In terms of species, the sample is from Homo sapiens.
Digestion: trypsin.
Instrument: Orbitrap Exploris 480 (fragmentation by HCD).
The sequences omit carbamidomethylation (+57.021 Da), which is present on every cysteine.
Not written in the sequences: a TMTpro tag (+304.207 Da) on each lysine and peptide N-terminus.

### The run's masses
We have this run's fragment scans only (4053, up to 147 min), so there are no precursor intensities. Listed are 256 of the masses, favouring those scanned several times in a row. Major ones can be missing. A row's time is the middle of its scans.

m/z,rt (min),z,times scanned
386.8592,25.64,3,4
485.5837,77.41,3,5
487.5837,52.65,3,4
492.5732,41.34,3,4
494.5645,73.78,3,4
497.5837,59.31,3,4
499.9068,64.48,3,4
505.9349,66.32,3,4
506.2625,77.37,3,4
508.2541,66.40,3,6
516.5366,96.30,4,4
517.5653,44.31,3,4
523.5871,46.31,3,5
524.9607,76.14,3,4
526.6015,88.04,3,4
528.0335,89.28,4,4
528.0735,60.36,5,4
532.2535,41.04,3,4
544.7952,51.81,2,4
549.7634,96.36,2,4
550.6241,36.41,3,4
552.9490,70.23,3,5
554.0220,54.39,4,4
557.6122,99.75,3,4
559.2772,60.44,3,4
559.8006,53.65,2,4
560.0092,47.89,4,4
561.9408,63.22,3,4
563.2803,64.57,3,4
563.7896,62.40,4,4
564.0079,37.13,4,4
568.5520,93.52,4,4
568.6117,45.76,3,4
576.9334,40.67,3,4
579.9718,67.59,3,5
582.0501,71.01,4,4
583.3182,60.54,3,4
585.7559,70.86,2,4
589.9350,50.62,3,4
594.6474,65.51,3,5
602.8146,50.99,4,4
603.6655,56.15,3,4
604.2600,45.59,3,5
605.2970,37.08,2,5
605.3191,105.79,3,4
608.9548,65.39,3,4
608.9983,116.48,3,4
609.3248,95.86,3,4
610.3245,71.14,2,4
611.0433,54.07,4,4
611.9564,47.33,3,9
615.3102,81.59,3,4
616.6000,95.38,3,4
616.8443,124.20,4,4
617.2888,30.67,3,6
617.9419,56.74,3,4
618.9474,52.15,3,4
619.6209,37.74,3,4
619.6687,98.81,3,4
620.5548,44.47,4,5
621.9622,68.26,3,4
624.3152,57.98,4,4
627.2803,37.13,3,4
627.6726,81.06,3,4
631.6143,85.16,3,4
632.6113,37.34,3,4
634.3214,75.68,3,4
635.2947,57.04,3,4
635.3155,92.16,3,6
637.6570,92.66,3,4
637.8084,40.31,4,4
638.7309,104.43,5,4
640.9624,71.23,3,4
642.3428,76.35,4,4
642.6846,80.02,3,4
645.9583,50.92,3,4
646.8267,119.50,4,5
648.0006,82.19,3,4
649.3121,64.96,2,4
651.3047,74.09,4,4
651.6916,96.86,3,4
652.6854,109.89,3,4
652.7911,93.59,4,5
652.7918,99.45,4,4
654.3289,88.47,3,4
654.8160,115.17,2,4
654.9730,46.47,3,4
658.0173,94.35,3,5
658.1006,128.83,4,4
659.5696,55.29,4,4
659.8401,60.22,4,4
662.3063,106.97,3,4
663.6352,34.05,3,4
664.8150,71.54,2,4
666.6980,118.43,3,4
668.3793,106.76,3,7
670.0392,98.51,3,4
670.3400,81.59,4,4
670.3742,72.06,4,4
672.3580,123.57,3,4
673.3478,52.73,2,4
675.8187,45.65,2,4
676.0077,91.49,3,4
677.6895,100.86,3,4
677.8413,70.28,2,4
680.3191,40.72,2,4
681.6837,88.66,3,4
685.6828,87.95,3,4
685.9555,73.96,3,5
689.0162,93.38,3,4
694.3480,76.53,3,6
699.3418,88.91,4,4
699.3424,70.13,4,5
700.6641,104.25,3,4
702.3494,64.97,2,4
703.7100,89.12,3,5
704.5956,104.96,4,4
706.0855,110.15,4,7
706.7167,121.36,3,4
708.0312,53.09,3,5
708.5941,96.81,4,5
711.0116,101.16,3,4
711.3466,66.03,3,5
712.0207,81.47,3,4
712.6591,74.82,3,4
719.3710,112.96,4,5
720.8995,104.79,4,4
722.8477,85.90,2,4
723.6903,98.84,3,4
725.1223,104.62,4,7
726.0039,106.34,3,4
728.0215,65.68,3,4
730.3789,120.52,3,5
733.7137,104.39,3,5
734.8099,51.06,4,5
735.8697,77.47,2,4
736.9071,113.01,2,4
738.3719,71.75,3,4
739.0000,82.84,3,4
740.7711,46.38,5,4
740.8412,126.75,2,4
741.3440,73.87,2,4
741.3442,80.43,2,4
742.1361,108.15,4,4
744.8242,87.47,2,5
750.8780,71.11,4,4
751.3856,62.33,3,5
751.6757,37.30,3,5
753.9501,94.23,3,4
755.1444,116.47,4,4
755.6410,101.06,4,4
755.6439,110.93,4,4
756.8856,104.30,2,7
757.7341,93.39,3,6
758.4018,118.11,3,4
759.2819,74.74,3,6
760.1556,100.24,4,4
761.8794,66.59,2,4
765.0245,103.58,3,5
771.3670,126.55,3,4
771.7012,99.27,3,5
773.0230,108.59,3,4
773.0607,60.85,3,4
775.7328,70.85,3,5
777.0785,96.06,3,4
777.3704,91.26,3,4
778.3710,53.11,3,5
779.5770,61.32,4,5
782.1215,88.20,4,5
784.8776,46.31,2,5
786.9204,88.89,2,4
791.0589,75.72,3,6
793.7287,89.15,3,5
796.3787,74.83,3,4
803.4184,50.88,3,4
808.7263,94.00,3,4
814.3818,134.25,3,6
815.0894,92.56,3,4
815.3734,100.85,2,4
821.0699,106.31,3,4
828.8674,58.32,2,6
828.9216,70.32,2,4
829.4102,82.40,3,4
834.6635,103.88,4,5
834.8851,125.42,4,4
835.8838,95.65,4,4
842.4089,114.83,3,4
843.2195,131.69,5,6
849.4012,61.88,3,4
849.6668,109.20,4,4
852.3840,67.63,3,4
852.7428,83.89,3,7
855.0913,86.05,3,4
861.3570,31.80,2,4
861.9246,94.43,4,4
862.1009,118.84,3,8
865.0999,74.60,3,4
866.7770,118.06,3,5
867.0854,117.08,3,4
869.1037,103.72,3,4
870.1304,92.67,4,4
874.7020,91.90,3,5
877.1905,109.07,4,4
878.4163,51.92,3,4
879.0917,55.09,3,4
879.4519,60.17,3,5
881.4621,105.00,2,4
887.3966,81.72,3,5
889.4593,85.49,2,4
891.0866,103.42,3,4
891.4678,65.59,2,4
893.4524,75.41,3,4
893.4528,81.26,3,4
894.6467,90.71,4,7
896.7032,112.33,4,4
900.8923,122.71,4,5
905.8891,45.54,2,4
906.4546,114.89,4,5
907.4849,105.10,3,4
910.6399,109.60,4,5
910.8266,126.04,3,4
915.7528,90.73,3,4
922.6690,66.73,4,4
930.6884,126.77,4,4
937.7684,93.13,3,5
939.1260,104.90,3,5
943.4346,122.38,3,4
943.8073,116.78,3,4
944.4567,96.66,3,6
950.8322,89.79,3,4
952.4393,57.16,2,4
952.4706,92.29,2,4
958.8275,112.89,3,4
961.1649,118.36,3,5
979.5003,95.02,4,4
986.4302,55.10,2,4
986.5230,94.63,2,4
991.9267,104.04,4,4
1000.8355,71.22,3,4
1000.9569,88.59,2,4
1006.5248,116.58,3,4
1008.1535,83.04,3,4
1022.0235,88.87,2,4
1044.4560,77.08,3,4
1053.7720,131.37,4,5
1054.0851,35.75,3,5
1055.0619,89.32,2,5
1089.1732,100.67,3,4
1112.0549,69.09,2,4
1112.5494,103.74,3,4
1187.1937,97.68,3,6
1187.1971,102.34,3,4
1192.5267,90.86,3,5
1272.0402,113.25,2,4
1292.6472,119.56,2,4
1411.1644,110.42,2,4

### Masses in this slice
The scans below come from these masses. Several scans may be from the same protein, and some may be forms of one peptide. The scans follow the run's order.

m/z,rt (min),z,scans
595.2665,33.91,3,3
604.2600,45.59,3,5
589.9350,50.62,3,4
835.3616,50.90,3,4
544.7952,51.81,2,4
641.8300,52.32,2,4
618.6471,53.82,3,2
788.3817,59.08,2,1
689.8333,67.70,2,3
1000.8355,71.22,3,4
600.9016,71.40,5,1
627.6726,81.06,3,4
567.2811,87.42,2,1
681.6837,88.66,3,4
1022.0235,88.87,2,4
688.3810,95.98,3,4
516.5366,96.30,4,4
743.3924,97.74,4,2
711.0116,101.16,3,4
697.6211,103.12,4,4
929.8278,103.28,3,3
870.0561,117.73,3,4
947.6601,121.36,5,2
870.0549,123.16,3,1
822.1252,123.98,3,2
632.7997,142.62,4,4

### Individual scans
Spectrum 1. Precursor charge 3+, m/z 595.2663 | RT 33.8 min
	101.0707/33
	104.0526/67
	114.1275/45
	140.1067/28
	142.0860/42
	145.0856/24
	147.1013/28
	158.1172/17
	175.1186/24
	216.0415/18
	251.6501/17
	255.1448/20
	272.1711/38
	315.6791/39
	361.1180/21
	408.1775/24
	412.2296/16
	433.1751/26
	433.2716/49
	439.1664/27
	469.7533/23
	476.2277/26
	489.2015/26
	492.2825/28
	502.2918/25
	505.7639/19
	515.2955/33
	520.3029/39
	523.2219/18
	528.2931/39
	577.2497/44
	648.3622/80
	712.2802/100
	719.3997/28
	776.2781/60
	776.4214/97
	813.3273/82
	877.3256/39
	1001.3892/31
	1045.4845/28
Sequences that fit: {"GASQAGMTGY[+79.9663]GM[+15.9949]PR": 0.99}
Protein: Transgelin-2 (TAGLN2, P37802) (or a close relative)
Fragment ions: imm Q (101.0707) | imm M (104.0526) | y1 (175.1186) | imm Y(ph) (216.0415) | y2-NH3 (255.1448) | y2 (272.1711) | y4-CH4SO (412.2296) | b2 (433.2716) | y7 2+ (439.1664) | y4 (476.2277) | b3-H2O (502.2918) | b3 (520.3029) | b4 (648.3622) | y6-CH4SO (712.2802) | b5 (719.3997) | y6 (776.2781) | b6 (776.4214) | y7-CH4SO (813.3273) | y7 (877.3256) | y9-CH4SO (1001.3892)

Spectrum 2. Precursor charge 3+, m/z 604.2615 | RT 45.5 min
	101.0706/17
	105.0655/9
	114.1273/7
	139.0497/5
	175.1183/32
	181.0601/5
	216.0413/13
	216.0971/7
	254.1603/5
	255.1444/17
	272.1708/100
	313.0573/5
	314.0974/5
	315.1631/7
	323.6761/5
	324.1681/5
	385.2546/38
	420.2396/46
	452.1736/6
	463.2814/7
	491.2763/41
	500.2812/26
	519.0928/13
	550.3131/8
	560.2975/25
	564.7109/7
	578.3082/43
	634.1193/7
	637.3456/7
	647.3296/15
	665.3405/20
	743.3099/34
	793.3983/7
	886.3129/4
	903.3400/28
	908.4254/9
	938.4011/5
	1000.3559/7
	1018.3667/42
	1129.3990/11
Sequences that fit: {"DASSQDCY[+79.9663]DIPR": 0.99}
Protein: GRB2-associated-binding protein 1 (GAB1, Q13480)
Fragment ions: imm Q (101.0706) | y1 (175.1183) | imm Y(ph) (216.0413) | internal SQ (216.0971) | y2-H2O (254.1603) | y2-NH3 (255.1444) | y2 (272.1708) | y3 (385.2546) | b1 (420.2396) | y6 2+ (452.1736) | a2 (463.2814) | b2 (491.2763) | y4 (500.2812) | internal DCY[+79.9663] (519.0928) | a3 (550.3131) | b3-H2O (560.2975) | y8-H2O 2+ (564.7109) | b3 (578.3082) | internal DCY[+79.9663]D (634.1193) | a4 (637.3456) | b4-H2O (647.3296) | b4 (665.3405) | y5 (743.3099) | b5 (793.3983) | y6-NH3 (886.3129) | y6 (903.3400) | b6 (908.4254) | y7-H2O (1000.3559) | y7 (1018.3667) | y8-NH3 (1129.3990)

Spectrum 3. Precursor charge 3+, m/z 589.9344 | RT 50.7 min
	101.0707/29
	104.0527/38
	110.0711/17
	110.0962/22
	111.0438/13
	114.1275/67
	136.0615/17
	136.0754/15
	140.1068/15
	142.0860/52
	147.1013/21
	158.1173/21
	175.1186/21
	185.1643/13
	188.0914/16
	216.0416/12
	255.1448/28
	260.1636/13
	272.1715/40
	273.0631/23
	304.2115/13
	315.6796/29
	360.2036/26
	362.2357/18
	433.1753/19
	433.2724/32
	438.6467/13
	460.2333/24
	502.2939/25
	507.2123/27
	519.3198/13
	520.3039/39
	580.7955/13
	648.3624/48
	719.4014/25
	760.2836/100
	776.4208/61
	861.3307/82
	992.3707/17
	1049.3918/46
Against scan 1, this peptide measures about 16.00 Da lighter. The peaks in common include scan 1's b2, b3, b4, b5, b6, y1 and y2. Moved by the same mass: that scan's y4 to 460.2333, y6 to 760.2836, y7 to 861.3307.
Sequences that fit: {"GASQAGMTGY[+79.9663]GMPR": 0.99}
Protein: Transgelin-2 (TAGLN2, P37802) (or a close relative)
Fragment ions: imm Q (101.0707) | imm M (104.0527) | imm Y (136.0754) | y1 (175.1186) | imm Y(ph) (216.0416) | y2-NH3 (255.1448) | y2 (272.1715) | b1 (362.2357) | b2 (433.2724) | y4 (460.2333) | b3-H2O (502.2939) | b3 (520.3039) | b4 (648.3624) | b5 (719.4014) | y6 (760.2836) | b6 (776.4208) | y7 (861.3307) | y8 (992.3707) | y9 (1049.3918)

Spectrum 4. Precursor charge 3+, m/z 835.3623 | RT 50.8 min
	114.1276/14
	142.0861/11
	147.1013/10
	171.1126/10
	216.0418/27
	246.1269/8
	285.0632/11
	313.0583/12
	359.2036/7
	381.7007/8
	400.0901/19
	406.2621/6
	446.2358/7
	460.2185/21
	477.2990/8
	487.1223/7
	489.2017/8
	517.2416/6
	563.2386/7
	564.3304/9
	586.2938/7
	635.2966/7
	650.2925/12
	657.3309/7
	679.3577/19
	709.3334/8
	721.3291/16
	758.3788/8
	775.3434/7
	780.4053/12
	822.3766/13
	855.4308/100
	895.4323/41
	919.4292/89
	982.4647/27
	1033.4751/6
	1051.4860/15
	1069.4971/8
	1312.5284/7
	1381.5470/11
Sequences that fit: {"TASDTDSSY[+79.9663]CIPTAGM[+15.9949]SPSR": 0.99}
Protein: GRB2-associated-binding protein 1 (GAB1, Q13480)
Fragment ions: imm Y(ph) (216.0418) | y3 (359.2036) | b1 (406.2621) | y4 (446.2358) | y9 2+ (460.2185) | b2 (477.2990) | b3 (564.3304) | y6-CH4SO (586.2938) | y6 (650.2925) | y7-CH4SO (657.3309) | b4 (679.3577) | y7 (721.3291) | y8-CH4SO (758.3788) | b5 (780.4053) | y8 (822.3766) | y9-CH4SO (855.4308) | b6 (895.4323) | y9 (919.4292) | b7 (982.4647) | b8-H2O (1051.4860) | b8 (1069.4971) | b9 (1312.5284)

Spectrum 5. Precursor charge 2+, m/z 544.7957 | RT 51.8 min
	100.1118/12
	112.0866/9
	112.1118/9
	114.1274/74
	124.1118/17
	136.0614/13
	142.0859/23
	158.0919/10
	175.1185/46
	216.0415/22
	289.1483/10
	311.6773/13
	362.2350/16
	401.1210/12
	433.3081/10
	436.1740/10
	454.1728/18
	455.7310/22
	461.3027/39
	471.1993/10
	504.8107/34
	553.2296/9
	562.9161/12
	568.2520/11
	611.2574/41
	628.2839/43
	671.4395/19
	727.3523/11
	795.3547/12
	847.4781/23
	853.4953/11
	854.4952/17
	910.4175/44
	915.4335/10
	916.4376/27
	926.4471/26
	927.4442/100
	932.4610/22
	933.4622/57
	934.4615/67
Sequences that fit: {"GVDHSNR": 0.25}
Protein: Matrix extracellular phosphoglycoprotein (MEPE, Q9NQ76), if the peptide is right
Fragment ions: imm R-NH3 (112.0866) | y1-NH3 (158.0919) | y1 (175.1185) | b1 (362.2350) | a2 (433.3081) | b2 (461.3027) | y5-NH3 (611.2574) | y5 (628.2839) | y6 (727.3523)

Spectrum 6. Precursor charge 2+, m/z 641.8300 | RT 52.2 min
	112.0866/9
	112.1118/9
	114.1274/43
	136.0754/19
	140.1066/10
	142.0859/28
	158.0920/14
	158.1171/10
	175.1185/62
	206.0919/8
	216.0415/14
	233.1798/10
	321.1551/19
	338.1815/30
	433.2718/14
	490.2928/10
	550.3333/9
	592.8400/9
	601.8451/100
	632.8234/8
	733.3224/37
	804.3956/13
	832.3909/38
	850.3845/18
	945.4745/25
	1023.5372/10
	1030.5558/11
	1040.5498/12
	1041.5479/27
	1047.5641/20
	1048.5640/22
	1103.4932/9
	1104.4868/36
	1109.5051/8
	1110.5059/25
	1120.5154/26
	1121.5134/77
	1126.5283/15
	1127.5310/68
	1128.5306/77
Sequences that fit: {"QGY[+79.9663]VIYR": 0.99}
Protein: Large ribosomal subunit protein eL15 (RPL15, P61313)
Fragment ions: imm R-NH3 (112.0866) | imm Y (136.0754) | y1-NH3 (158.0920) | y1 (175.1185) | imm Y(ph) (216.0415) | y2-NH3 (321.1551) | y2 (338.1815) | b1 (433.2718) | b2 (490.2928) | y4 (550.3333) | parent-H3PO4 2+ (592.8400) | parent-H2O 2+ (632.8234) | b3 (733.3224) | a4 (804.3956) | b4 (832.3909) | y6 (850.3845) | b5 (945.4745)

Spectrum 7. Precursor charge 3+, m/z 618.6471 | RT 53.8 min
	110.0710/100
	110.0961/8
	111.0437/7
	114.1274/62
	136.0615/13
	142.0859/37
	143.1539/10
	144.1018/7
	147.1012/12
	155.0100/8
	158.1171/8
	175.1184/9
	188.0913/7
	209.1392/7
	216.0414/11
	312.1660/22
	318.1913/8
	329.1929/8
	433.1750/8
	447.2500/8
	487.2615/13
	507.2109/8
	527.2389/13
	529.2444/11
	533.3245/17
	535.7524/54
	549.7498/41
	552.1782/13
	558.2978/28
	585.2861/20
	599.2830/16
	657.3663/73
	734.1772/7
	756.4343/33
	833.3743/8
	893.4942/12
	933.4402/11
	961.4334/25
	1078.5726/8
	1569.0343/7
Sequences that fit: {"LDY[+79.9663]GQHVVAGTPGR": 0.99}
Protein: Eukaryotic initiation factor 4A-III (EIF4A3, P38919)
Fragment ions: imm H (110.0710) | y1 (175.1184) | imm Y(ph) (216.0414) | y3-NH3 (312.1660) | y3 (329.1929) | y9 2+ (447.2500) | y5 (487.2615) | b2 (533.3245) | b6 2+ (549.7498) | y6 (558.2978) | b7 2+ (599.2830) | y7 (657.3663) | y8 (756.4343) | b4 (833.3743) | y9 (893.4942) | a5 (933.4402) | b5 (961.4334) | y11 (1078.5726)

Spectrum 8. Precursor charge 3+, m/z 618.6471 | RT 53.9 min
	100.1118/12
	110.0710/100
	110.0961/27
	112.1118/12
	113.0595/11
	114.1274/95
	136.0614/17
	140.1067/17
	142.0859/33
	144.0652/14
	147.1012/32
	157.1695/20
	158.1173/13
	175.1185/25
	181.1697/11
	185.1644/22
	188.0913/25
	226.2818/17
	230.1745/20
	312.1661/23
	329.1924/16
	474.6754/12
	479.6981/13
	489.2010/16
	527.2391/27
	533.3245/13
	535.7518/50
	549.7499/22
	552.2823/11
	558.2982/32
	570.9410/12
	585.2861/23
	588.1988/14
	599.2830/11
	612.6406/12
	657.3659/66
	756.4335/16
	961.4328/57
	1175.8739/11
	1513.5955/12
The same precursor as scan 7 and at about the same time. The peaks in common include that scan's b5, b6 2+, b7 2+, y1, y3, y6, y7 and y8.
Sequences that fit: {"LDY[+79.9663]GQHVVAGTPGR": 0.99}
Protein: Eukaryotic initiation factor 4A-III (EIF4A3, P38919)
Fragment ions: imm H (110.0710) | y1 (175.1185) | y3-NH3 (312.1661) | y3 (329.1924) | b2 (533.3245) | b6 2+ (549.7499) | y6 (558.2982) | b7 2+ (599.2830) | parent-H2O 3+ (612.6406) | y7 (657.3659) | y8 (756.4335) | b5 (961.4328)

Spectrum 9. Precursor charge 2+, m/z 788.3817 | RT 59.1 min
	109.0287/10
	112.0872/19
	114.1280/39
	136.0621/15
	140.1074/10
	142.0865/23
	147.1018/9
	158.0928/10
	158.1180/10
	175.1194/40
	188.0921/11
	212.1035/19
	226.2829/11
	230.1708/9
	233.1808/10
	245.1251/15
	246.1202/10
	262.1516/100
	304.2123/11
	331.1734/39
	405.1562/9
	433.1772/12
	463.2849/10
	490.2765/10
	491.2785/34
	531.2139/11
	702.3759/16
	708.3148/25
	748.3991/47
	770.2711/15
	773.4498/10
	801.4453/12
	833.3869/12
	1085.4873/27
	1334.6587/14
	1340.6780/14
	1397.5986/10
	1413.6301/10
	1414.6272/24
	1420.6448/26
Sequences that fit: {"GEVPNGY[+79.9663]NVSR": 0.90}
Protein: T cell receptor beta variable 6-1 (TRBV6-1, A0A0K0K1D8) (or a close relative)
Fragment ions: imm R-NH3 (112.0872) | y1-NH3 (158.0928) | y1 (175.1194) | y2-NH3 (245.1251) | y2 (262.1516) | a2 (463.2849) | b2 (491.2785) | a5 (773.4498) | b5 (801.4453) | y9 (1085.4873)

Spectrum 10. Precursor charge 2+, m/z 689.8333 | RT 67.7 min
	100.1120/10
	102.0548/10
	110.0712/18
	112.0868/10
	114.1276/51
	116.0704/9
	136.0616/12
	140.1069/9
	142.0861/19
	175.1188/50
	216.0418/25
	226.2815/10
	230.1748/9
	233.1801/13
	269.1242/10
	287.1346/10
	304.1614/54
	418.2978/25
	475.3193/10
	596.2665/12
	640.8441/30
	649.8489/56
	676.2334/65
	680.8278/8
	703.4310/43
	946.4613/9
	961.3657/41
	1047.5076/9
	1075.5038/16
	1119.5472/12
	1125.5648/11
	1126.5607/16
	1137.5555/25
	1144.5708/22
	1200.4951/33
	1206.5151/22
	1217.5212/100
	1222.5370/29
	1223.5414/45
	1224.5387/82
Sequences that fit: {"LGLDY[+79.9663]EER": 0.99}
Protein: Prohibitin-2 (PHB2, Q99623)
Fragment ions: imm E (102.0548) | imm R-NH3 (112.0868) | y1 (175.1188) | imm Y(ph) (216.0418) | y2-NH3 (287.1346) | y2 (304.1614) | b1 (418.2978) | b2 (475.3193) | parent-H3PO4 2+ (640.8441) | y4 (676.2334) | parent-H2O 2+ (680.8278) | b4 (703.4310) | b5 (946.4613) | y7 (961.3657) | a6 (1047.5076) | b6 (1075.5038)

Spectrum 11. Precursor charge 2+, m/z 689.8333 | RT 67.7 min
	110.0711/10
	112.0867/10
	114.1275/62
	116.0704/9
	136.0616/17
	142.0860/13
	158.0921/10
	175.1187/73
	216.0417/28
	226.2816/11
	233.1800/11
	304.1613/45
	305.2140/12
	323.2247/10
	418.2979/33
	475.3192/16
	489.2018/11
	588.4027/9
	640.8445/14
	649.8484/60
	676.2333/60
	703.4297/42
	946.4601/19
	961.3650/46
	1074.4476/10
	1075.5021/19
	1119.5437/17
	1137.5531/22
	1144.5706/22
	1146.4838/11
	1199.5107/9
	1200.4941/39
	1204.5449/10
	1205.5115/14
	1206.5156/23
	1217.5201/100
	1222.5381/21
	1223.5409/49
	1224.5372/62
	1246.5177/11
The same precursor as scan 10 and at about the same time. The peaks in common include that scan's b2, b4, b5, b6, y1, y2, y4 and y7.
Sequences that fit: {"LGLDY[+79.9663]EER": 0.99}
Protein: Prohibitin-2 (PHB2, Q99623)
Fragment ions: imm R-NH3 (112.0867) | y1-NH3 (158.0921) | y1 (175.1187) | imm Y(ph) (216.0417) | y2 (304.1613) | intact tag (305.2140) | b1 (418.2979) | b2 (475.3192) | b3 (588.4027) | parent-H3PO4 2+ (640.8445) | y4 (676.2333) | b4 (703.4297) | b5 (946.4601) | y7 (961.3650) | b6 (1075.5021) | b7 (1204.5449)

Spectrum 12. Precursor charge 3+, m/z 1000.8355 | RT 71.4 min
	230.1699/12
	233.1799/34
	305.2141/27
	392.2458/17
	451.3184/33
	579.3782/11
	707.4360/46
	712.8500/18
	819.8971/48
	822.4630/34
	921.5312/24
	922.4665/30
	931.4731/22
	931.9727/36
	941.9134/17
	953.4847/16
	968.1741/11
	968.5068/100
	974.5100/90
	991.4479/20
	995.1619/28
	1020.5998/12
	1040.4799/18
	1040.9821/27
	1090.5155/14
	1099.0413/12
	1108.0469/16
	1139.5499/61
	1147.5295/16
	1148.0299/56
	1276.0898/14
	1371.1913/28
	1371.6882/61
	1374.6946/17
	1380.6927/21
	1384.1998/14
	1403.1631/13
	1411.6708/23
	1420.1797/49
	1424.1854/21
Sequences that fit: {"SSGSGSSVADERVDY[+79.9663]VVVDQQK": 0.99}
Protein: GRB2-associated-binding protein 1 (GAB1, Q13480)
Fragment ions: intact tag (305.2141) | b1 (392.2458) | y1 (451.3184) | y2 (579.3782) | y3 (707.4360) | b12 2+ (712.8500) | b14 2+ (819.8971) | y4 (822.4630) | y5 (921.5312) | y12-H2O 2+ (922.4665) | y12 2+ (931.4731) | y12 2+ M+1 (931.9727) | b8 (953.4847) | parent-H3PO4 3+ (968.1741) | parent-NH3 3+ (995.1619) | y6 (1020.5998) | b17 2+ (1040.4799) | b17 2+ M+1 (1040.9821) | b10 (1139.5499) | b19 2+ (1147.5295)

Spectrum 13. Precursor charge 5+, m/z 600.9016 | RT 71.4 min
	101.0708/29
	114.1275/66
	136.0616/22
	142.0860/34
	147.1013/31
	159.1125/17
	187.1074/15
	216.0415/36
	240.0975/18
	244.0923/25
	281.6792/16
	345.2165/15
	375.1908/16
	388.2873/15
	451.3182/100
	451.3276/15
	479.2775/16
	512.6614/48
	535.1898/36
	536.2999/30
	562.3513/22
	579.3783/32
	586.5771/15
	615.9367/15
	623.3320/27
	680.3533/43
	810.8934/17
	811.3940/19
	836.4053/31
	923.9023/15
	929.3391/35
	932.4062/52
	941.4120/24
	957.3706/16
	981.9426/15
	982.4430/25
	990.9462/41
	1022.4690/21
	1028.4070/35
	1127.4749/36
Sequences that fit: {"SSGSGS[+79.9663]SVADERVDYVVVDQQK": 0.50, "SSGSGSS[+79.9663]VADERVDYVVVDQQK": 0.25, "SSGSGSSVADERVDY[+79.9663]VVVDQQK": 0.15}
Protein: GRB2-associated-binding protein 1 (GAB1, Q13480)
Fragment ions (top candidate): imm Q (101.0708) | internal SV-CO (159.1125) | internal SV (187.1074) | internal DQ (244.0923) | y2-NH3 2+ (281.6792) | y1 (451.3182) | b2 (479.2775) | b3 (536.2999) | y2-NH3 (562.3513) | y2 (579.3783) | b4 (623.3320) | b5 (680.3533) | b14-H3PO4 2+ (810.8934) | b14-H3PO4 2+ M+1 (811.3940) | b7-H3PO4 (836.4053) | b15-H2O 2+ (932.4062) | b15 2+ (941.4120) | b16-H2O 2+ (981.9426) | b16-H2O 2+ M+1 (982.4430) | b16 2+ (990.9462)

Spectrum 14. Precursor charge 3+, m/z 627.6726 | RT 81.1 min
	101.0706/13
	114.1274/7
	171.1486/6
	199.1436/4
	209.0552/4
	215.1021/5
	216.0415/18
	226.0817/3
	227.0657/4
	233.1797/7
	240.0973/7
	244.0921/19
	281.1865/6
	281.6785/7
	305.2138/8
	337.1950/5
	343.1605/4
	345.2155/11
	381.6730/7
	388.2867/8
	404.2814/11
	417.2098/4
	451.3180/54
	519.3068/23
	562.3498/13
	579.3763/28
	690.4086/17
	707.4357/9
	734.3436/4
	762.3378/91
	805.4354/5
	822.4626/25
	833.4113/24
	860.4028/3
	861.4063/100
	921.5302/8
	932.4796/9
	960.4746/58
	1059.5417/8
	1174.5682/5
Compared with scan 12, the neutral mass is about 1119.49 Da lighter. Recurring here: scan 12's y1, y2, y3, y4 and y5.
Sequences that fit: {"VDY[+79.9663]VVVDQQK": 0.99}
Protein: GRB2-associated-binding protein 1 (GAB1, Q13480)
Fragment ions: imm Q (101.0706) | internal VV-CO (171.1486) | internal VV (199.1436) | internal VD (215.1021) | imm Y(ph) (216.0415) | internal DQ (244.0921) | y2-NH3 2+ (281.6785) | intact tag (305.2138) | internal VDQ (343.1605) | b1 (404.2814) | y1 (451.3180) | b2 (519.3068) | y2-NH3 (562.3498) | y2 (579.3763) | y3-NH3 (690.4086) | y3 (707.4357) | a3 (734.3436) | b3 (762.3378) | y4-NH3 (805.4354) | y4 (822.4626) | a4 (833.4113) | b4 (861.4063) | y5 (921.5302) | a5 (932.4796) | b5 (960.4746) | b6 (1059.5417) | b7 (1174.5682)

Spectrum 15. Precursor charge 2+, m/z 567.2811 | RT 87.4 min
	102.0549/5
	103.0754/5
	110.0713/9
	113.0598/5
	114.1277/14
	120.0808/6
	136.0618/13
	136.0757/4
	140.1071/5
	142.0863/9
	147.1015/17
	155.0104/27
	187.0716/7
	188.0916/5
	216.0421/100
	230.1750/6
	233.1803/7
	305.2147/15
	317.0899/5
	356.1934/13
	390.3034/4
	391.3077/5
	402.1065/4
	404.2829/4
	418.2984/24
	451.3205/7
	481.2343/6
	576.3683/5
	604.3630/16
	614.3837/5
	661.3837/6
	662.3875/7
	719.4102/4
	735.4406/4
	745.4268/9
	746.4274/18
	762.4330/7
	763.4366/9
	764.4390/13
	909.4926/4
Sequences that fit: {"LTGS[+79.9663]TDR": 0.20, "LTGST[+79.9663]DR": 0.15}
Protein: Zinc finger protein 816 (ZNF816, Q0VGE8) (or a close relative), if the peptide is right
Fragment ions (top candidate): intact tag (305.2147) | a1 (390.3034) | b1 (418.2984) | b3 (576.3683) | b5-H3PO4 (746.4274)

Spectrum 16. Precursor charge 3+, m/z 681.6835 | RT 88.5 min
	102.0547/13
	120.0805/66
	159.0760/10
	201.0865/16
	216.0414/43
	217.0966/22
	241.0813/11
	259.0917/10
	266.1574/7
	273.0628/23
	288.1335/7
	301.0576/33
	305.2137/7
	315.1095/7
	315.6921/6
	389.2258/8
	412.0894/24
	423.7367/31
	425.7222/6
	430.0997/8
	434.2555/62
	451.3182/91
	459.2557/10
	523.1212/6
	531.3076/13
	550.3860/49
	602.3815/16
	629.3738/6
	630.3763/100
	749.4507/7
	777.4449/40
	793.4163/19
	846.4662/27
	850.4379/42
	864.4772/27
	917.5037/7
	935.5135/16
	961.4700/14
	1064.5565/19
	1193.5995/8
Sequences that fit: {"EPVFSAEEGY[+79.9663]VK": 0.99}
Protein: Echinoderm microtubule-associated protein-like 1 (EML1, O00423)
Fragment ions: imm E (102.0547) | imm F (120.0805) | internal SA (159.0760) | internal AE (201.0865) | imm Y(ph) (216.0414) | internal EE-H2O (241.0813) | internal EE (259.0917) | internal GY[+79.9663]-CO (273.0628) | internal GY[+79.9663] (301.0576) | intact tag (305.2137) | internal EGY[+79.9663]-H2O (412.0894) | y4 2+ (425.7222) | internal EGY[+79.9663] (430.0997) | b1 (434.2555) | y1 (451.3182) | b2 (531.3076) | y2 (550.3860) | a3 (602.3815) | b3 (630.3763) | a4 (749.4507) | b4 (777.4449) | y3 (793.4163) | b5-H2O (846.4662) | y4 (850.4379) | b5 (864.4772) | b6-H2O (917.5037) | b6 (935.5135) | y5-H2O (961.4700) | b7 (1064.5565) | b8 (1193.5995)

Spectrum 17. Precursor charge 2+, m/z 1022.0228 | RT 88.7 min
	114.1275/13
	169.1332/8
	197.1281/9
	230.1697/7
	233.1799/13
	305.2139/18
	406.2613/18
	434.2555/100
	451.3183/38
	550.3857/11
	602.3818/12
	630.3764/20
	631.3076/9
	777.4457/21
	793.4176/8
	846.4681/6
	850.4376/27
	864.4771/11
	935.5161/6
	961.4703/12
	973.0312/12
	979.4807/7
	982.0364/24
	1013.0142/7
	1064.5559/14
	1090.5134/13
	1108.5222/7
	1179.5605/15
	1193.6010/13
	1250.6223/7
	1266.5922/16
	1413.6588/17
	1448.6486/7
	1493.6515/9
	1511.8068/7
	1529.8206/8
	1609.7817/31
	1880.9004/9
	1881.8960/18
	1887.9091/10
Same neutral mass as scan 16, in a different charge state and at about the same time. The peaks in common include scan 16's b5, b6, b7, b8, y1, y2, y3 and y4.
Sequences that fit: {"EPVFSAEEGY[+79.9663]VK": 0.99}
Protein: Echinoderm microtubule-associated protein-like 1 (EML1, O00423)
Fragment ions: internal PV-CO (169.1332) | internal PV (197.1281) | intact tag (305.2139) | a1 (406.2613) | b1 (434.2555) | y1 (451.3183) | y2 (550.3857) | a3 (602.3818) | b3 (630.3764) | internal PVFSAE (631.3076) | b4 (777.4457) | y3 (793.4176) | b5-H2O (846.4681) | y4 (850.4376) | b5 (864.4771) | b6 (935.5161) | y5-H2O (961.4703) | parent-H3PO4 2+ (973.0312) | y5 (979.4807) | parent-H2O 2+ (1013.0142) | b7 (1064.5559) | y6-H2O (1090.5134) | y6 (1108.5222) | y7 (1179.5605) | b8 (1193.6010) | b9 (1250.6223) | y8 (1266.5922) | y9 (1413.6588) | b10 (1493.6515) | y11 (1609.7817)

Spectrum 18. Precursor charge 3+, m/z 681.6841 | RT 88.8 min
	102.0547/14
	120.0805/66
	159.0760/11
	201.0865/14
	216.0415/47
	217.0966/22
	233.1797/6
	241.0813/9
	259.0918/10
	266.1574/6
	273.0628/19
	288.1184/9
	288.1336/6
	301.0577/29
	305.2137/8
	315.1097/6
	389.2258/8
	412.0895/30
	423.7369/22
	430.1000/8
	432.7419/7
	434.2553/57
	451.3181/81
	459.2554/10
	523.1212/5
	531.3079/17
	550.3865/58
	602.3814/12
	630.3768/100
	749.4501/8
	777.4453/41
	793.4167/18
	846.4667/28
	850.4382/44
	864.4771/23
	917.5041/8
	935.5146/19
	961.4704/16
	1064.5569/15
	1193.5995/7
The same neutral mass as scan 17, in a different charge state and at about the same time. Shared peaks include that scan's b5, b6, b7, b8, y1, y2, y3 and y4.
Sequences that fit: {"EPVFSAEEGY[+79.9663]VK": 0.99}
Protein: Echinoderm microtubule-associated protein-like 1 (EML1, O00423)
Fragment ions: imm E (102.0547) | imm F (120.0805) | internal SA (159.0760) | internal AE (201.0865) | imm Y(ph) (216.0415) | internal EE-H2O (241.0813) | internal EE (259.0918) | internal GY[+79.9663]-CO (273.0628) | internal SAE (288.1184) | internal GY[+79.9663] (301.0577) | intact tag (305.2137) | internal EGY[+79.9663]-H2O (412.0895) | internal EGY[+79.9663] (430.1000) | b1 (434.2553) | y1 (451.3181) | b2 (531.3079) | y2 (550.3865) | a3 (602.3814) | b3 (630.3768) | a4 (749.4501) | b4 (777.4453) | y3 (793.4167) | b5-H2O (846.4667) | y4 (850.4382) | b5 (864.4771) | b6-H2O (917.5041) | b6 (935.5146) | y5-H2O (961.4704) | b7 (1064.5569) | b8 (1193.5995)

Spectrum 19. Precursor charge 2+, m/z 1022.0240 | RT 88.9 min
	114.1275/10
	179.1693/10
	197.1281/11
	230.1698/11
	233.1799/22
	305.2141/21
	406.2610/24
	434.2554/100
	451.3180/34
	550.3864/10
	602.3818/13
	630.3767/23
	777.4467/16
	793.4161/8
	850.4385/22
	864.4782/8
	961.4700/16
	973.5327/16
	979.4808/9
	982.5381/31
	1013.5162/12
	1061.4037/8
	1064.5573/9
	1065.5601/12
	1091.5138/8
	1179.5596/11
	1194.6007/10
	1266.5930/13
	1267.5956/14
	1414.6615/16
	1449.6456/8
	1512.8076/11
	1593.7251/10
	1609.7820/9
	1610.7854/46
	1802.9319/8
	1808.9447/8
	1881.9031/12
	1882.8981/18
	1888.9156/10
The same precursor as scan 17 and at about the same time. Shared peaks include that scan's y1, y2, y3, y4, y5, y7, y8 and y11.
Sequences that fit: {"EPVFSAEEGY[+79.9663]VK": 0.99}
Protein: Echinoderm microtubule-associated protein-like 1 (EML1, O00423)
Fragment ions: internal PV (197.1281) | intact tag (305.2141) | a1 (406.2610) | b1 (434.2554) | y1 (451.3180) | y2 (550.3864) | a3 (602.3818) | b3 (630.3767) | b4 (777.4467) | y3 (793.4161) | y4 (850.4385) | b5 (864.4782) | y5-H2O (961.4700) | y5 (979.4808) | b7 (1064.5573) | b7 M+1 (1065.5601) | y7 (1179.5596) | y8 (1266.5930) | y8 M+1 (1267.5956) | y11 (1609.7820)

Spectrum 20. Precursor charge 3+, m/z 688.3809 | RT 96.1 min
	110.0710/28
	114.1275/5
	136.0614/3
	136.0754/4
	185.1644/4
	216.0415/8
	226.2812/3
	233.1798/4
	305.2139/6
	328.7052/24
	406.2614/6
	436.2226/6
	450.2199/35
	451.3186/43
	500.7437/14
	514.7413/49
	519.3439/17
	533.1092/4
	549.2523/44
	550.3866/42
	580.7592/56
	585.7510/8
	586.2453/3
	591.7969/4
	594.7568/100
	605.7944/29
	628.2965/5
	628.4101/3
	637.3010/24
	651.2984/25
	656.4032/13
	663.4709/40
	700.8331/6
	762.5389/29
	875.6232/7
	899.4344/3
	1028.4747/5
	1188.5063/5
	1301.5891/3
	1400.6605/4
Sequences that fit: {"TLHY[+79.9663]ECIVLVK": 0.99}
Protein: ADP-sugar pyrophosphatase (NUDT5, Q9UKK9)
Fragment ions: imm H (110.0710) | imm Y (136.0754) | imm Y(ph) (216.0415) | intact tag (305.2139) | b3 2+ (328.7052) | b1 (406.2614) | b4 2+ (450.2199) | y1 (451.3186) | b5 2+ (514.7413) | b2 (519.3439) | internal Y[+79.9663]EC (533.1092) | y2 (550.3866) | b6-H2O 2+ (585.7510) | b6 2+ (594.7568) | a3 (628.4101) | b7 2+ (651.2984) | b3 (656.4032) | y3 (663.4709) | b8 2+ (700.8331) | y4 (762.5389) | y5 (875.6232) | b4 (899.4344) | b5 (1028.4747) | b6 (1188.5063) | b7 (1301.5891) | b8 (1400.6605)

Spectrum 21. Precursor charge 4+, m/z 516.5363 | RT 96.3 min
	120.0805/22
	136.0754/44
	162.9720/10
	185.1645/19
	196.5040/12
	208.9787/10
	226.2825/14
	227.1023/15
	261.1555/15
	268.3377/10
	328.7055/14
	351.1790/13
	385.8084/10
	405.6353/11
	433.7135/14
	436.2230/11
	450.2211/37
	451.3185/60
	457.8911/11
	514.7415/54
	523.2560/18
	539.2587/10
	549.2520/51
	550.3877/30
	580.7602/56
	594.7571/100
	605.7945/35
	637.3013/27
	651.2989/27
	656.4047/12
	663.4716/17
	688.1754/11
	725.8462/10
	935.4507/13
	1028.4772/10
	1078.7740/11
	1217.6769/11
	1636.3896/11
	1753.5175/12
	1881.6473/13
Same neutral mass as scan 20, at another charge and at about the same time. The peaks in common include scan 20's b4 2+, b5, b5 2+, b6 2+, b7 2+, y1, y2 and y3.
Sequences that fit: {"TLHY[+79.9663]ECIVLVK": 0.99}
Protein: ADP-sugar pyrophosphatase (NUDT5, Q9UKK9)
Fragment ions: imm Y (136.0754) | b3 2+ (328.7055) | b4 2+ (450.2211) | y1 (451.3185) | b5 2+ (514.7415) | y2 (550.3877) | b6 2+ (594.7571) | b7 2+ (651.2989) | b3 (656.4047) | y3 (663.4716) | b5 (1028.4772)

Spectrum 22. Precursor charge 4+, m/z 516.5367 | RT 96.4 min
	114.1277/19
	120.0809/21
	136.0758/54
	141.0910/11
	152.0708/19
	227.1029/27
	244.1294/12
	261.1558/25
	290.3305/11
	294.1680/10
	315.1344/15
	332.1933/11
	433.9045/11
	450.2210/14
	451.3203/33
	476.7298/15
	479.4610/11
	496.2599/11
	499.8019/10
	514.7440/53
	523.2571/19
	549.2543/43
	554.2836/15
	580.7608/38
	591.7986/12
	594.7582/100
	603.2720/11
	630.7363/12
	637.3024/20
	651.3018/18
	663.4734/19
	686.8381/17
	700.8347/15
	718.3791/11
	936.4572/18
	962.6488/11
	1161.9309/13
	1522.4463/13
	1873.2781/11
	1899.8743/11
The same precursor as scan 21 and at about the same time. Shared peaks include that scan's b4 2+, b5 2+, b6 2+, b7 2+, y1 and y3.
Sequences that fit: {"TLHY[+79.9663]ECIVLVK": 0.99}
Protein: ADP-sugar pyrophosphatase (NUDT5, Q9UKK9)
Fragment ions: imm Y (136.0758) | b4 2+ (450.2210) | y1 (451.3203) | b5 2+ (514.7440) | b6 2+ (594.7582) | b7 2+ (651.3018) | y3 (663.4734) | b8 2+ (700.8347)

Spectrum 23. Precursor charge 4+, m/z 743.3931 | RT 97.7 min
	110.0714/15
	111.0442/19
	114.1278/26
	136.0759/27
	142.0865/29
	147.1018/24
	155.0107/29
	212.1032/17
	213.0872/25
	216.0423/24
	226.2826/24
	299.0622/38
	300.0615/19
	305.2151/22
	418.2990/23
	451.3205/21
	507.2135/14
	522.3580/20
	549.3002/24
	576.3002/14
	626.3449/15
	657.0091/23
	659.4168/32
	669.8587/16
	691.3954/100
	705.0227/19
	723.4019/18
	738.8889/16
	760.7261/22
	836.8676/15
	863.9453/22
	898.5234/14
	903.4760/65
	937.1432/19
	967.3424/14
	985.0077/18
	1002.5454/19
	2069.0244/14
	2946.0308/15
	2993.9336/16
Sequences that fit: {"LTGDPDVLEYY[+79.9663]KNDHAK": 0.55, "LTGDPDVLEY[+79.9663]YKNDHAK": 0.45}
Protein: GRB2-associated-binding protein 1 (GAB1, Q13480)
Fragment ions (top candidate): imm H (110.0714) | imm Y (136.0759) | internal DP (213.0872) | imm Y(ph) (216.0423) | intact tag (305.2151) | b1 (418.2990) | y1 (451.3205) | y2 (522.3580) | y8 3+ (576.3002) | y10 3+ (657.0091) | y3 (659.4168) | b4 (691.3954) | parent-H2O 4+ (738.8889) | y13 3+ (760.7261) | y8 2+ (863.9453) | b6 (903.4760) | y10 2+ (985.0077) | b7 (1002.5454)

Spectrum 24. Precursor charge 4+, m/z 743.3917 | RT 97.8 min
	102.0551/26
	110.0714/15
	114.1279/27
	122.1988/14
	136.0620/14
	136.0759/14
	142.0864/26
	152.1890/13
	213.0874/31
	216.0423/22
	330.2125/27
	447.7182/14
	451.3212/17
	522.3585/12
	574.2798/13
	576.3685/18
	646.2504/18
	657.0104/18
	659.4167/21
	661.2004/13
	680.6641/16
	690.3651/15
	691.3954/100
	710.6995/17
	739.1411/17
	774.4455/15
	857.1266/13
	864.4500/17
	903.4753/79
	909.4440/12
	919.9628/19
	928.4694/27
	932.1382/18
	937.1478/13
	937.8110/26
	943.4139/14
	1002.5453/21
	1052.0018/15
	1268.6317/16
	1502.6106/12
Sequences that fit: {"LTGDPDVLEYY[+79.9663]KNDHAK": 0.55, "LTGDPDVLEY[+79.9663]YKNDHAK": 0.45}
Protein: GRB2-associated-binding protein 1 (GAB1, Q13480)
Fragment ions (top candidate): imm E (102.0551) | imm H (110.0714) | imm Y (136.0759) | internal DP (213.0874) | imm Y(ph) (216.0423) | y3 2+ (330.2125) | y1 (451.3212) | y2 (522.3585) | b3 (576.3685) | y10 3+ (657.0104) | y3 (659.4167) | b4 (691.3954) | parent-NH3 4+ (739.1411) | y4 (774.4455) | b6 (903.4753) | y9-NH3 2+ (919.9628) | y9 2+ (928.4694) | b7 (1002.5453)

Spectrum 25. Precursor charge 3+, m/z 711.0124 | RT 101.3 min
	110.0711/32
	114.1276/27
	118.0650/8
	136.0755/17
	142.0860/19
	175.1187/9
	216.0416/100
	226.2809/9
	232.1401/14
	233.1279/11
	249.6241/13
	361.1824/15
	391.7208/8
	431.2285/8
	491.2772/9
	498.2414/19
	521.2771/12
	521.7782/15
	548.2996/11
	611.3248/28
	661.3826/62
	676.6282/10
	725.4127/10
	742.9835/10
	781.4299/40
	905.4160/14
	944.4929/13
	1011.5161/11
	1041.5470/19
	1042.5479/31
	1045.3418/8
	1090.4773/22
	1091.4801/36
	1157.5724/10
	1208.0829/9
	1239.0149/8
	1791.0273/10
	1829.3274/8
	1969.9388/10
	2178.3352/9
Sequences that fit: {"GEGLY[+79.9663]ADPYGLLHEGR": 0.99}
Protein: SRC kinase signaling inhibitor 1 (SRCIN1, Q9C0H9)
Fragment ions: imm H (110.0711) | imm Y (136.0755) | y1 (175.1187) | imm Y(ph) (216.0416) | y2 (232.1401) | y4 2+ (249.6241) | y3 (361.1824) | internal PYGL (431.2285) | b2 (491.2772) | y4 (498.2414) | y9 2+ (521.2771) | y9 2+ M+1 (521.7782) | b3 (548.2996) | y5 (611.3248) | b4 (661.3826) | y7 (781.4299) | y8 (944.4929) | y9 (1041.5470) | b7 (1090.4773)

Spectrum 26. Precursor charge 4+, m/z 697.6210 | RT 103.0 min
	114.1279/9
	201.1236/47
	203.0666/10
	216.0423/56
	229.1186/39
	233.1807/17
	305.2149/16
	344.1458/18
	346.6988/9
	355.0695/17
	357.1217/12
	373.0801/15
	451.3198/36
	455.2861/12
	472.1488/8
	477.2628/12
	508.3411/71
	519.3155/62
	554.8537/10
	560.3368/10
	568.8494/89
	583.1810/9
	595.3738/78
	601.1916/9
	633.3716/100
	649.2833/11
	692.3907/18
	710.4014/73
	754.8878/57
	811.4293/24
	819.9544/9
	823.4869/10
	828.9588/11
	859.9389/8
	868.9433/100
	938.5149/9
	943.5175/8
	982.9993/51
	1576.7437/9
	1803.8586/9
Sequences that fit: {"GDKQVEY[+79.9663]LDLDLDSGK": 0.99}
Protein: GRB2-associated-binding protein 1 (GAB1, Q13480)
Fragment ions: internal VE-CO (201.1236) | internal DS (203.0666) | imm Y(ph) (216.0423) | internal VE (229.1186) | intact tag (305.2149) | internal DLD (344.1458) | y4-H2O 2+ (346.6988) | internal EY[+79.9663]-H2O (355.0695) | internal Y[+79.9663]L (357.1217) | internal EY[+79.9663] (373.0801) | y1 (451.3198) | b3 2+ (455.2861) | internal VEY[+79.9663] (472.1488) | b2 (477.2628) | y2 (508.3411) | b4 2+ (519.3155) | b5-NH3 2+ (560.3368) | b5 2+ (568.8494) | y3 (595.3738) | internal EY[+79.9663]LD (601.1916) | b6 2+ (633.3716) | y4-H2O (692.3907) | y4 (710.4014) | b7 2+ (754.8878) | b8 2+ (811.4293) | y5 (823.4869) | b9-H2O 2+ (859.9389) | b9 2+ (868.9433) | y6 (938.5149) | b11 2+ (982.9993)

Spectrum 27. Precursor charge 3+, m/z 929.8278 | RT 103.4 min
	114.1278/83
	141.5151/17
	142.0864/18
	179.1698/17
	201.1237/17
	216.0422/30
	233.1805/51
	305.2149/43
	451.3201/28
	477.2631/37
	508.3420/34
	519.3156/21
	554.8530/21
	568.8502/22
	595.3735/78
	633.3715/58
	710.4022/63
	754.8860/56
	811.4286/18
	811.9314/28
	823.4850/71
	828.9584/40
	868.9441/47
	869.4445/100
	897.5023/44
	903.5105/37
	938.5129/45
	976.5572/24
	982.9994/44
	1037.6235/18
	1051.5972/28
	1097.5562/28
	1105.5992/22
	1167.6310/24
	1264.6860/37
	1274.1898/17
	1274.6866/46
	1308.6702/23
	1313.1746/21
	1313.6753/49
The same neutral mass as scan 26, in a different charge state and at about the same time. Recurring here: scan 26's b9 2+, b11 2+, y1, y2, y3, y4, y5 and y6.
Sequences that fit: {"GDKQVEY[+79.9663]LDLDLDSGK": 0.99}
Protein: GRB2-associated-binding protein 1 (GAB1, Q13480)
Fragment ions: imm Y(ph) (216.0422) | intact tag (305.2149) | y1 (451.3201) | b2 (477.2631) | y2 (508.3420) | b4 2+ (519.3156) | b5 2+ (568.8502) | y3 (595.3735) | b6 2+ (633.3715) | y4 (710.4022) | b7 2+ (754.8860) | b8 2+ (811.4286) | b8 2+ M+1 (811.9314) | y5 (823.4850) | b9 2+ (868.9441) | y6 (938.5129) | b11 2+ (982.9994) | b4 (1037.6235) | y7 (1051.5972)

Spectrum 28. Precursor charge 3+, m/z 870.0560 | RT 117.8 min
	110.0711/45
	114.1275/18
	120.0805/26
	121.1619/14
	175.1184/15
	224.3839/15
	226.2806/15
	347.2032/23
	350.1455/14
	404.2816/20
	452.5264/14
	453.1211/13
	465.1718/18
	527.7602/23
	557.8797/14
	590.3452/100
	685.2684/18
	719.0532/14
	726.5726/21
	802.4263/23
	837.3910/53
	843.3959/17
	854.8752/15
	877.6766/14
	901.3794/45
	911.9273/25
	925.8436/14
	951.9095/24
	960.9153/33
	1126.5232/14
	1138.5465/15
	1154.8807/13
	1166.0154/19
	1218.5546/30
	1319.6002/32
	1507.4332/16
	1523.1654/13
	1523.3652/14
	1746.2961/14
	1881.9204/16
Sequences that fit: {"VADPDHDHTGFLT[+79.9663]EY[+79.9663]VATR": 0.85, "VADPDHDHTGFLTEY[+79.9663]VAT[+79.9663]R": 0.15}
Protein: Mitogen-activated protein kinase 1 (MAPK1, P28482)
Fragment ions (top candidate): imm H (110.0711) | imm F (120.0805) | y1 (175.1184) | y3 (347.2032) | internal PDH (350.1455) | b1 (404.2816) | internal DPDH (465.1718) | b7 2+ (527.7602) | b3 (590.3452) | b5 (802.4263) | parent-H3PO4 3+ (837.3910) | y14-H3PO4 2+ (854.8752) | y7-H3PO4 (901.3794) | y16-H3PO4 2+ (960.9153) | y10-H3PO4 (1218.5546) | y11-H3PO4 (1319.6002)

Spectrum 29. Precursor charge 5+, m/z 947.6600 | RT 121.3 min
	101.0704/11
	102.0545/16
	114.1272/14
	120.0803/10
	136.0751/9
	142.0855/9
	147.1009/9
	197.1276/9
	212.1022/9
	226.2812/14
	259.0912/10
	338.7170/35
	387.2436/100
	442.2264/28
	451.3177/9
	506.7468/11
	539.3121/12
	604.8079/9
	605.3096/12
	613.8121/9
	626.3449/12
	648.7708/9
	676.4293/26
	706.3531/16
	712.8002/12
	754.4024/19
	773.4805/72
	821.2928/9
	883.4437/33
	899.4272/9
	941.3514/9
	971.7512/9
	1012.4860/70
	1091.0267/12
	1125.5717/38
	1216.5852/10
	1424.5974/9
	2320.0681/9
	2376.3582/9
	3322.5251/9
Sequences that fit: {"AYSQEEITQGFEETGDTLYAPY[+79.9663]STHFQLQNQPPQK": 0.45, "AYSQEEITQGFEETGDTLY[+79.9663]APYSTHFQLQNQPPQK": 0.40}
Protein: Retinoic acid-induced protein 3 (GPRC5A, Q8NFJ5)
Fragment ions (top candidate): imm Q (101.0704) | imm E (102.0545) | imm F (120.0803) | imm Y (136.0751) | internal EE (259.0912) | y3 2+ (338.7170) | y4 2+ (387.2436) | y1 (451.3177) | b2 (539.3121) | b3 (626.3449) | y3 (676.4293) | b4 (754.4024) | y4 (773.4805) | b5 (883.4437) | b6 (1012.4860) | b7 (1125.5717)

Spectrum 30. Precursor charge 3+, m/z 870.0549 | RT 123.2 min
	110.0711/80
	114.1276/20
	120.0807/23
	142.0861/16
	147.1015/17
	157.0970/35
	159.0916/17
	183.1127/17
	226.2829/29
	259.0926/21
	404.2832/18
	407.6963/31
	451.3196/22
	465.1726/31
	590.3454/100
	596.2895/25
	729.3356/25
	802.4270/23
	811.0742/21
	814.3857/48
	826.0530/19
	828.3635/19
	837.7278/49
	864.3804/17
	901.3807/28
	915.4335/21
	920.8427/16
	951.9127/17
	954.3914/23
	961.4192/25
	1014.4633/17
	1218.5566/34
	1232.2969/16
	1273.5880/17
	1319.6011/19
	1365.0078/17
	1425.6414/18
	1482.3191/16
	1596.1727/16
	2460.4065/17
Same precursor as scan 28, but 5 min later. A modification may sit on another residue here, which would move the fragments between the two sites. The peaks in common include scan 28's b1, b3 and b5.
Sequences that fit: {"VADPDHDHTGFLTEY[+79.9663]VAT[+79.9663]R": 0.50, "VADPDHDHTGFLT[+79.9663]EY[+79.9663]VATR": 0.35}
Protein: Mitogen-activated protein kinase 1 (MAPK1, P28482)
Fragment ions (top candidate): imm H (110.0711) | imm F (120.0807) | b1 (404.2832) | internal DPDH (465.1726) | b3 (590.3454) | b8 2+ (596.2895) | b5 (802.4270) | parent-NH3 3+ (864.3804) | y7-H3PO4 (901.3807) | y8-H3PO4 (1014.4633) | y10-H3PO4 (1218.5566) | y11-H3PO4 (1319.6011)

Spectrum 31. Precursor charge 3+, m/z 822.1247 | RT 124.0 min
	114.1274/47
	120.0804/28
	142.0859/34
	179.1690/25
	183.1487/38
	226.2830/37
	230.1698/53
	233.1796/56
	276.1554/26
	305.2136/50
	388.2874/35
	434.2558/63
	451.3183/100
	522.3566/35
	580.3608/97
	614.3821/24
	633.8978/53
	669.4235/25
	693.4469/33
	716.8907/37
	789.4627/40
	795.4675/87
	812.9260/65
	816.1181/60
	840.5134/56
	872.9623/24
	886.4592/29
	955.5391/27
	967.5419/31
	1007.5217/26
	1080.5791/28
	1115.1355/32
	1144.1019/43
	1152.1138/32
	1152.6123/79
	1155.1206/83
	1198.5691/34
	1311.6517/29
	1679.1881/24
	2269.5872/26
Sequences that fit: {"ETSKVIY[+79.9663]DFIEK": 0.99}
Protein: Actin nucleation-promoting factor WASL (WASL, O00401)
Fragment ions: imm F (120.0804) | intact tag (305.2136) | b1 (434.2558) | y1 (451.3183) | y2 (580.3608) | b6 2+ (633.8978) | y3 (693.4469) | parent-H3PO4 3+ (789.4627) | b8 2+ (812.9260) | parent-H2O 3+ (816.1181) | y4 (840.5134) | b9 2+ (886.4592) | y5 (955.5391) | b11 2+ (1007.5217) | y6 (1198.5691) | y7 (1311.6517)

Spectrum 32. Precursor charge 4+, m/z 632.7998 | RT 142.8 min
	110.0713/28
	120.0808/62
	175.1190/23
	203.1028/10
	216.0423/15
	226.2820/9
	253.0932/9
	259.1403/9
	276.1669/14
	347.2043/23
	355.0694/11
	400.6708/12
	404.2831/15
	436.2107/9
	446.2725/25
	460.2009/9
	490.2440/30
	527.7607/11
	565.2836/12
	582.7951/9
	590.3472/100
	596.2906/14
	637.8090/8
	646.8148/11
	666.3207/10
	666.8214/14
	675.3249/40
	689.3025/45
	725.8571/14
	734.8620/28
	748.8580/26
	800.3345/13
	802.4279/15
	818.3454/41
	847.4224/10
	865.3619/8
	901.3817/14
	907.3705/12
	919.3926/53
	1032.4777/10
Relative to scan 28, this peptide measures about 79.98 Da lighter. Recurring here: scan 28's b1, b3, b5, b7 2+, y1 and y3.
Sequences that fit: {"VADPDHDHTGFLTEY[+79.9663]VATR": 0.99}
Protein: Mitogen-activated protein kinase 1 (MAPK1, P28482)
Fragment ions: imm H (110.0713) | imm F (120.0808) | y1 (175.1190) | imm Y(ph) (216.0423) | internal DH (253.0932) | y2-NH3 (259.1403) | y2 (276.1669) | y3 (347.2043) | y6-H2O 2+ (400.6708) | b1 (404.2831) | y4 (446.2725) | y7 2+ (460.2009) | b7 2+ (527.7607) | b3 (590.3472) | b8 2+ (596.2906) | b9-H2O 2+ (637.8090) | b9 2+ (646.8148) | b10-H2O 2+ (666.3207) | b10-H2O 2+ M+1 (666.8214) | b10 2+ (675.3249) | y5 (689.3025) | b11 2+ (748.8580) | y6-H2O (800.3345) | b5 (802.4279) | y6 (818.3454) | y7-H2O (901.3817) | y7 (919.3926) | y8 (1032.4777)

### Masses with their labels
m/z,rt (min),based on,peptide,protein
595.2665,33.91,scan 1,GASQAGMTGY[+79.9663]GM[+15.9949]PR,TAGLN2 (or a close relative)
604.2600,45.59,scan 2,DASSQDCY[+79.9663]DIPR,GAB1
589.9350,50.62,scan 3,GASQAGMTGY[+79.9663]GMPR,TAGLN2 (or a close relative)
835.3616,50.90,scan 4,TASDTDSSY[+79.9663]CIPTAGM[+15.9949]SPSR,GAB1
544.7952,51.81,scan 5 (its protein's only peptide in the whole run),GVDHSNR (only a guess),"MEPE, if the peptide is right (rests on one peptide)"
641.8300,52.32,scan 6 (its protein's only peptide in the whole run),QGY[+79.9663]VIYR,RPL15 (rests on one peptide)
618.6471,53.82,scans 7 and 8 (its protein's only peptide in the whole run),LDY[+79.9663]GQHVVAGTPGR,EIF4A3 (rests on one peptide)
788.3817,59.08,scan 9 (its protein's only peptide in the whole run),GEVPNGY[+79.9663]NVSR,TRBV6-1 (or a close relative) (rests on one peptide)
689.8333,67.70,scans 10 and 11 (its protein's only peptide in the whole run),LGLDY[+79.9663]EER,PHB2 (rests on one peptide)
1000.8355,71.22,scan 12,SSGSGSSVADERVDY[+79.9663]VVVDQQK,GAB1
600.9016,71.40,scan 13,SSGSGS[+79.9663]SVADERVDYVVVDQQK (site uncertain),GAB1
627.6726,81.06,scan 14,VDY[+79.9663]VVVDQQK,GAB1
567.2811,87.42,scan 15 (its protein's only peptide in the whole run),LTGS[+79.9663]TDR (only a guess),"ZNF816 (or a close relative), if the peptide is right (rests on one peptide)"
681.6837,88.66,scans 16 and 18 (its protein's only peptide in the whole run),EPVFSAEEGY[+79.9663]VK,EML1 (rests on one peptide)
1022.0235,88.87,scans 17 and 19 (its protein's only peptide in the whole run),EPVFSAEEGY[+79.9663]VK,EML1 (rests on one peptide)
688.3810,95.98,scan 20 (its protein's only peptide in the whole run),TLHY[+79.9663]ECIVLVK,NUDT5 (rests on one peptide)
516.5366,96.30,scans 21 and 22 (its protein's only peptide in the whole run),TLHY[+79.9663]ECIVLVK,NUDT5 (rests on one peptide)
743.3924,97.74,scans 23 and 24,LTGDPDVLEYY[+79.9663]KNDHAK (site uncertain),GAB1
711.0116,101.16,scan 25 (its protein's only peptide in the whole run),GEGLY[+79.9663]ADPYGLLHEGR,SRCIN1 (rests on one peptide)
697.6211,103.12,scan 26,GDKQVEY[+79.9663]LDLDLDSGK,GAB1
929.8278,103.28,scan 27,GDKQVEY[+79.9663]LDLDLDSGK,GAB1
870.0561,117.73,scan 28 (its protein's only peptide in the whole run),VADPDHDHTGFLT[+79.9663]EY[+79.9663]VATR (site uncertain),MAPK1 (rests on one peptide)
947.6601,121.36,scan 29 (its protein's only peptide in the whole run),AYSQEEITQGFEETGDTLYAPY[+79.9663]STHFQLQNQPPQK (site uncertain),GPRC5A (rests on one peptide)
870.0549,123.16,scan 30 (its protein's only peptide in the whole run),VADPDHDHTGFLTEY[+79.9663]VAT[+79.9663]R (site uncertain),MAPK1 (rests on one peptide)
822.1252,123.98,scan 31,ETSKVIY[+79.9663]DFIEK,WASL
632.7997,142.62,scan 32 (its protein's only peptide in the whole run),VADPDHDHTGFLTEY[+79.9663]VATR,MAPK1 (rests on one peptide)

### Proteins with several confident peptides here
- Scans 2, 4, 12, 13, 14, 23, 24, 26 and 27: 6 peptides of GRB2-associated-binding protein 1 (GAB1, Q13480). These scans cover residues 38-54, 365-384, 399-410, 621-636 and 645-666 of its 694 residues.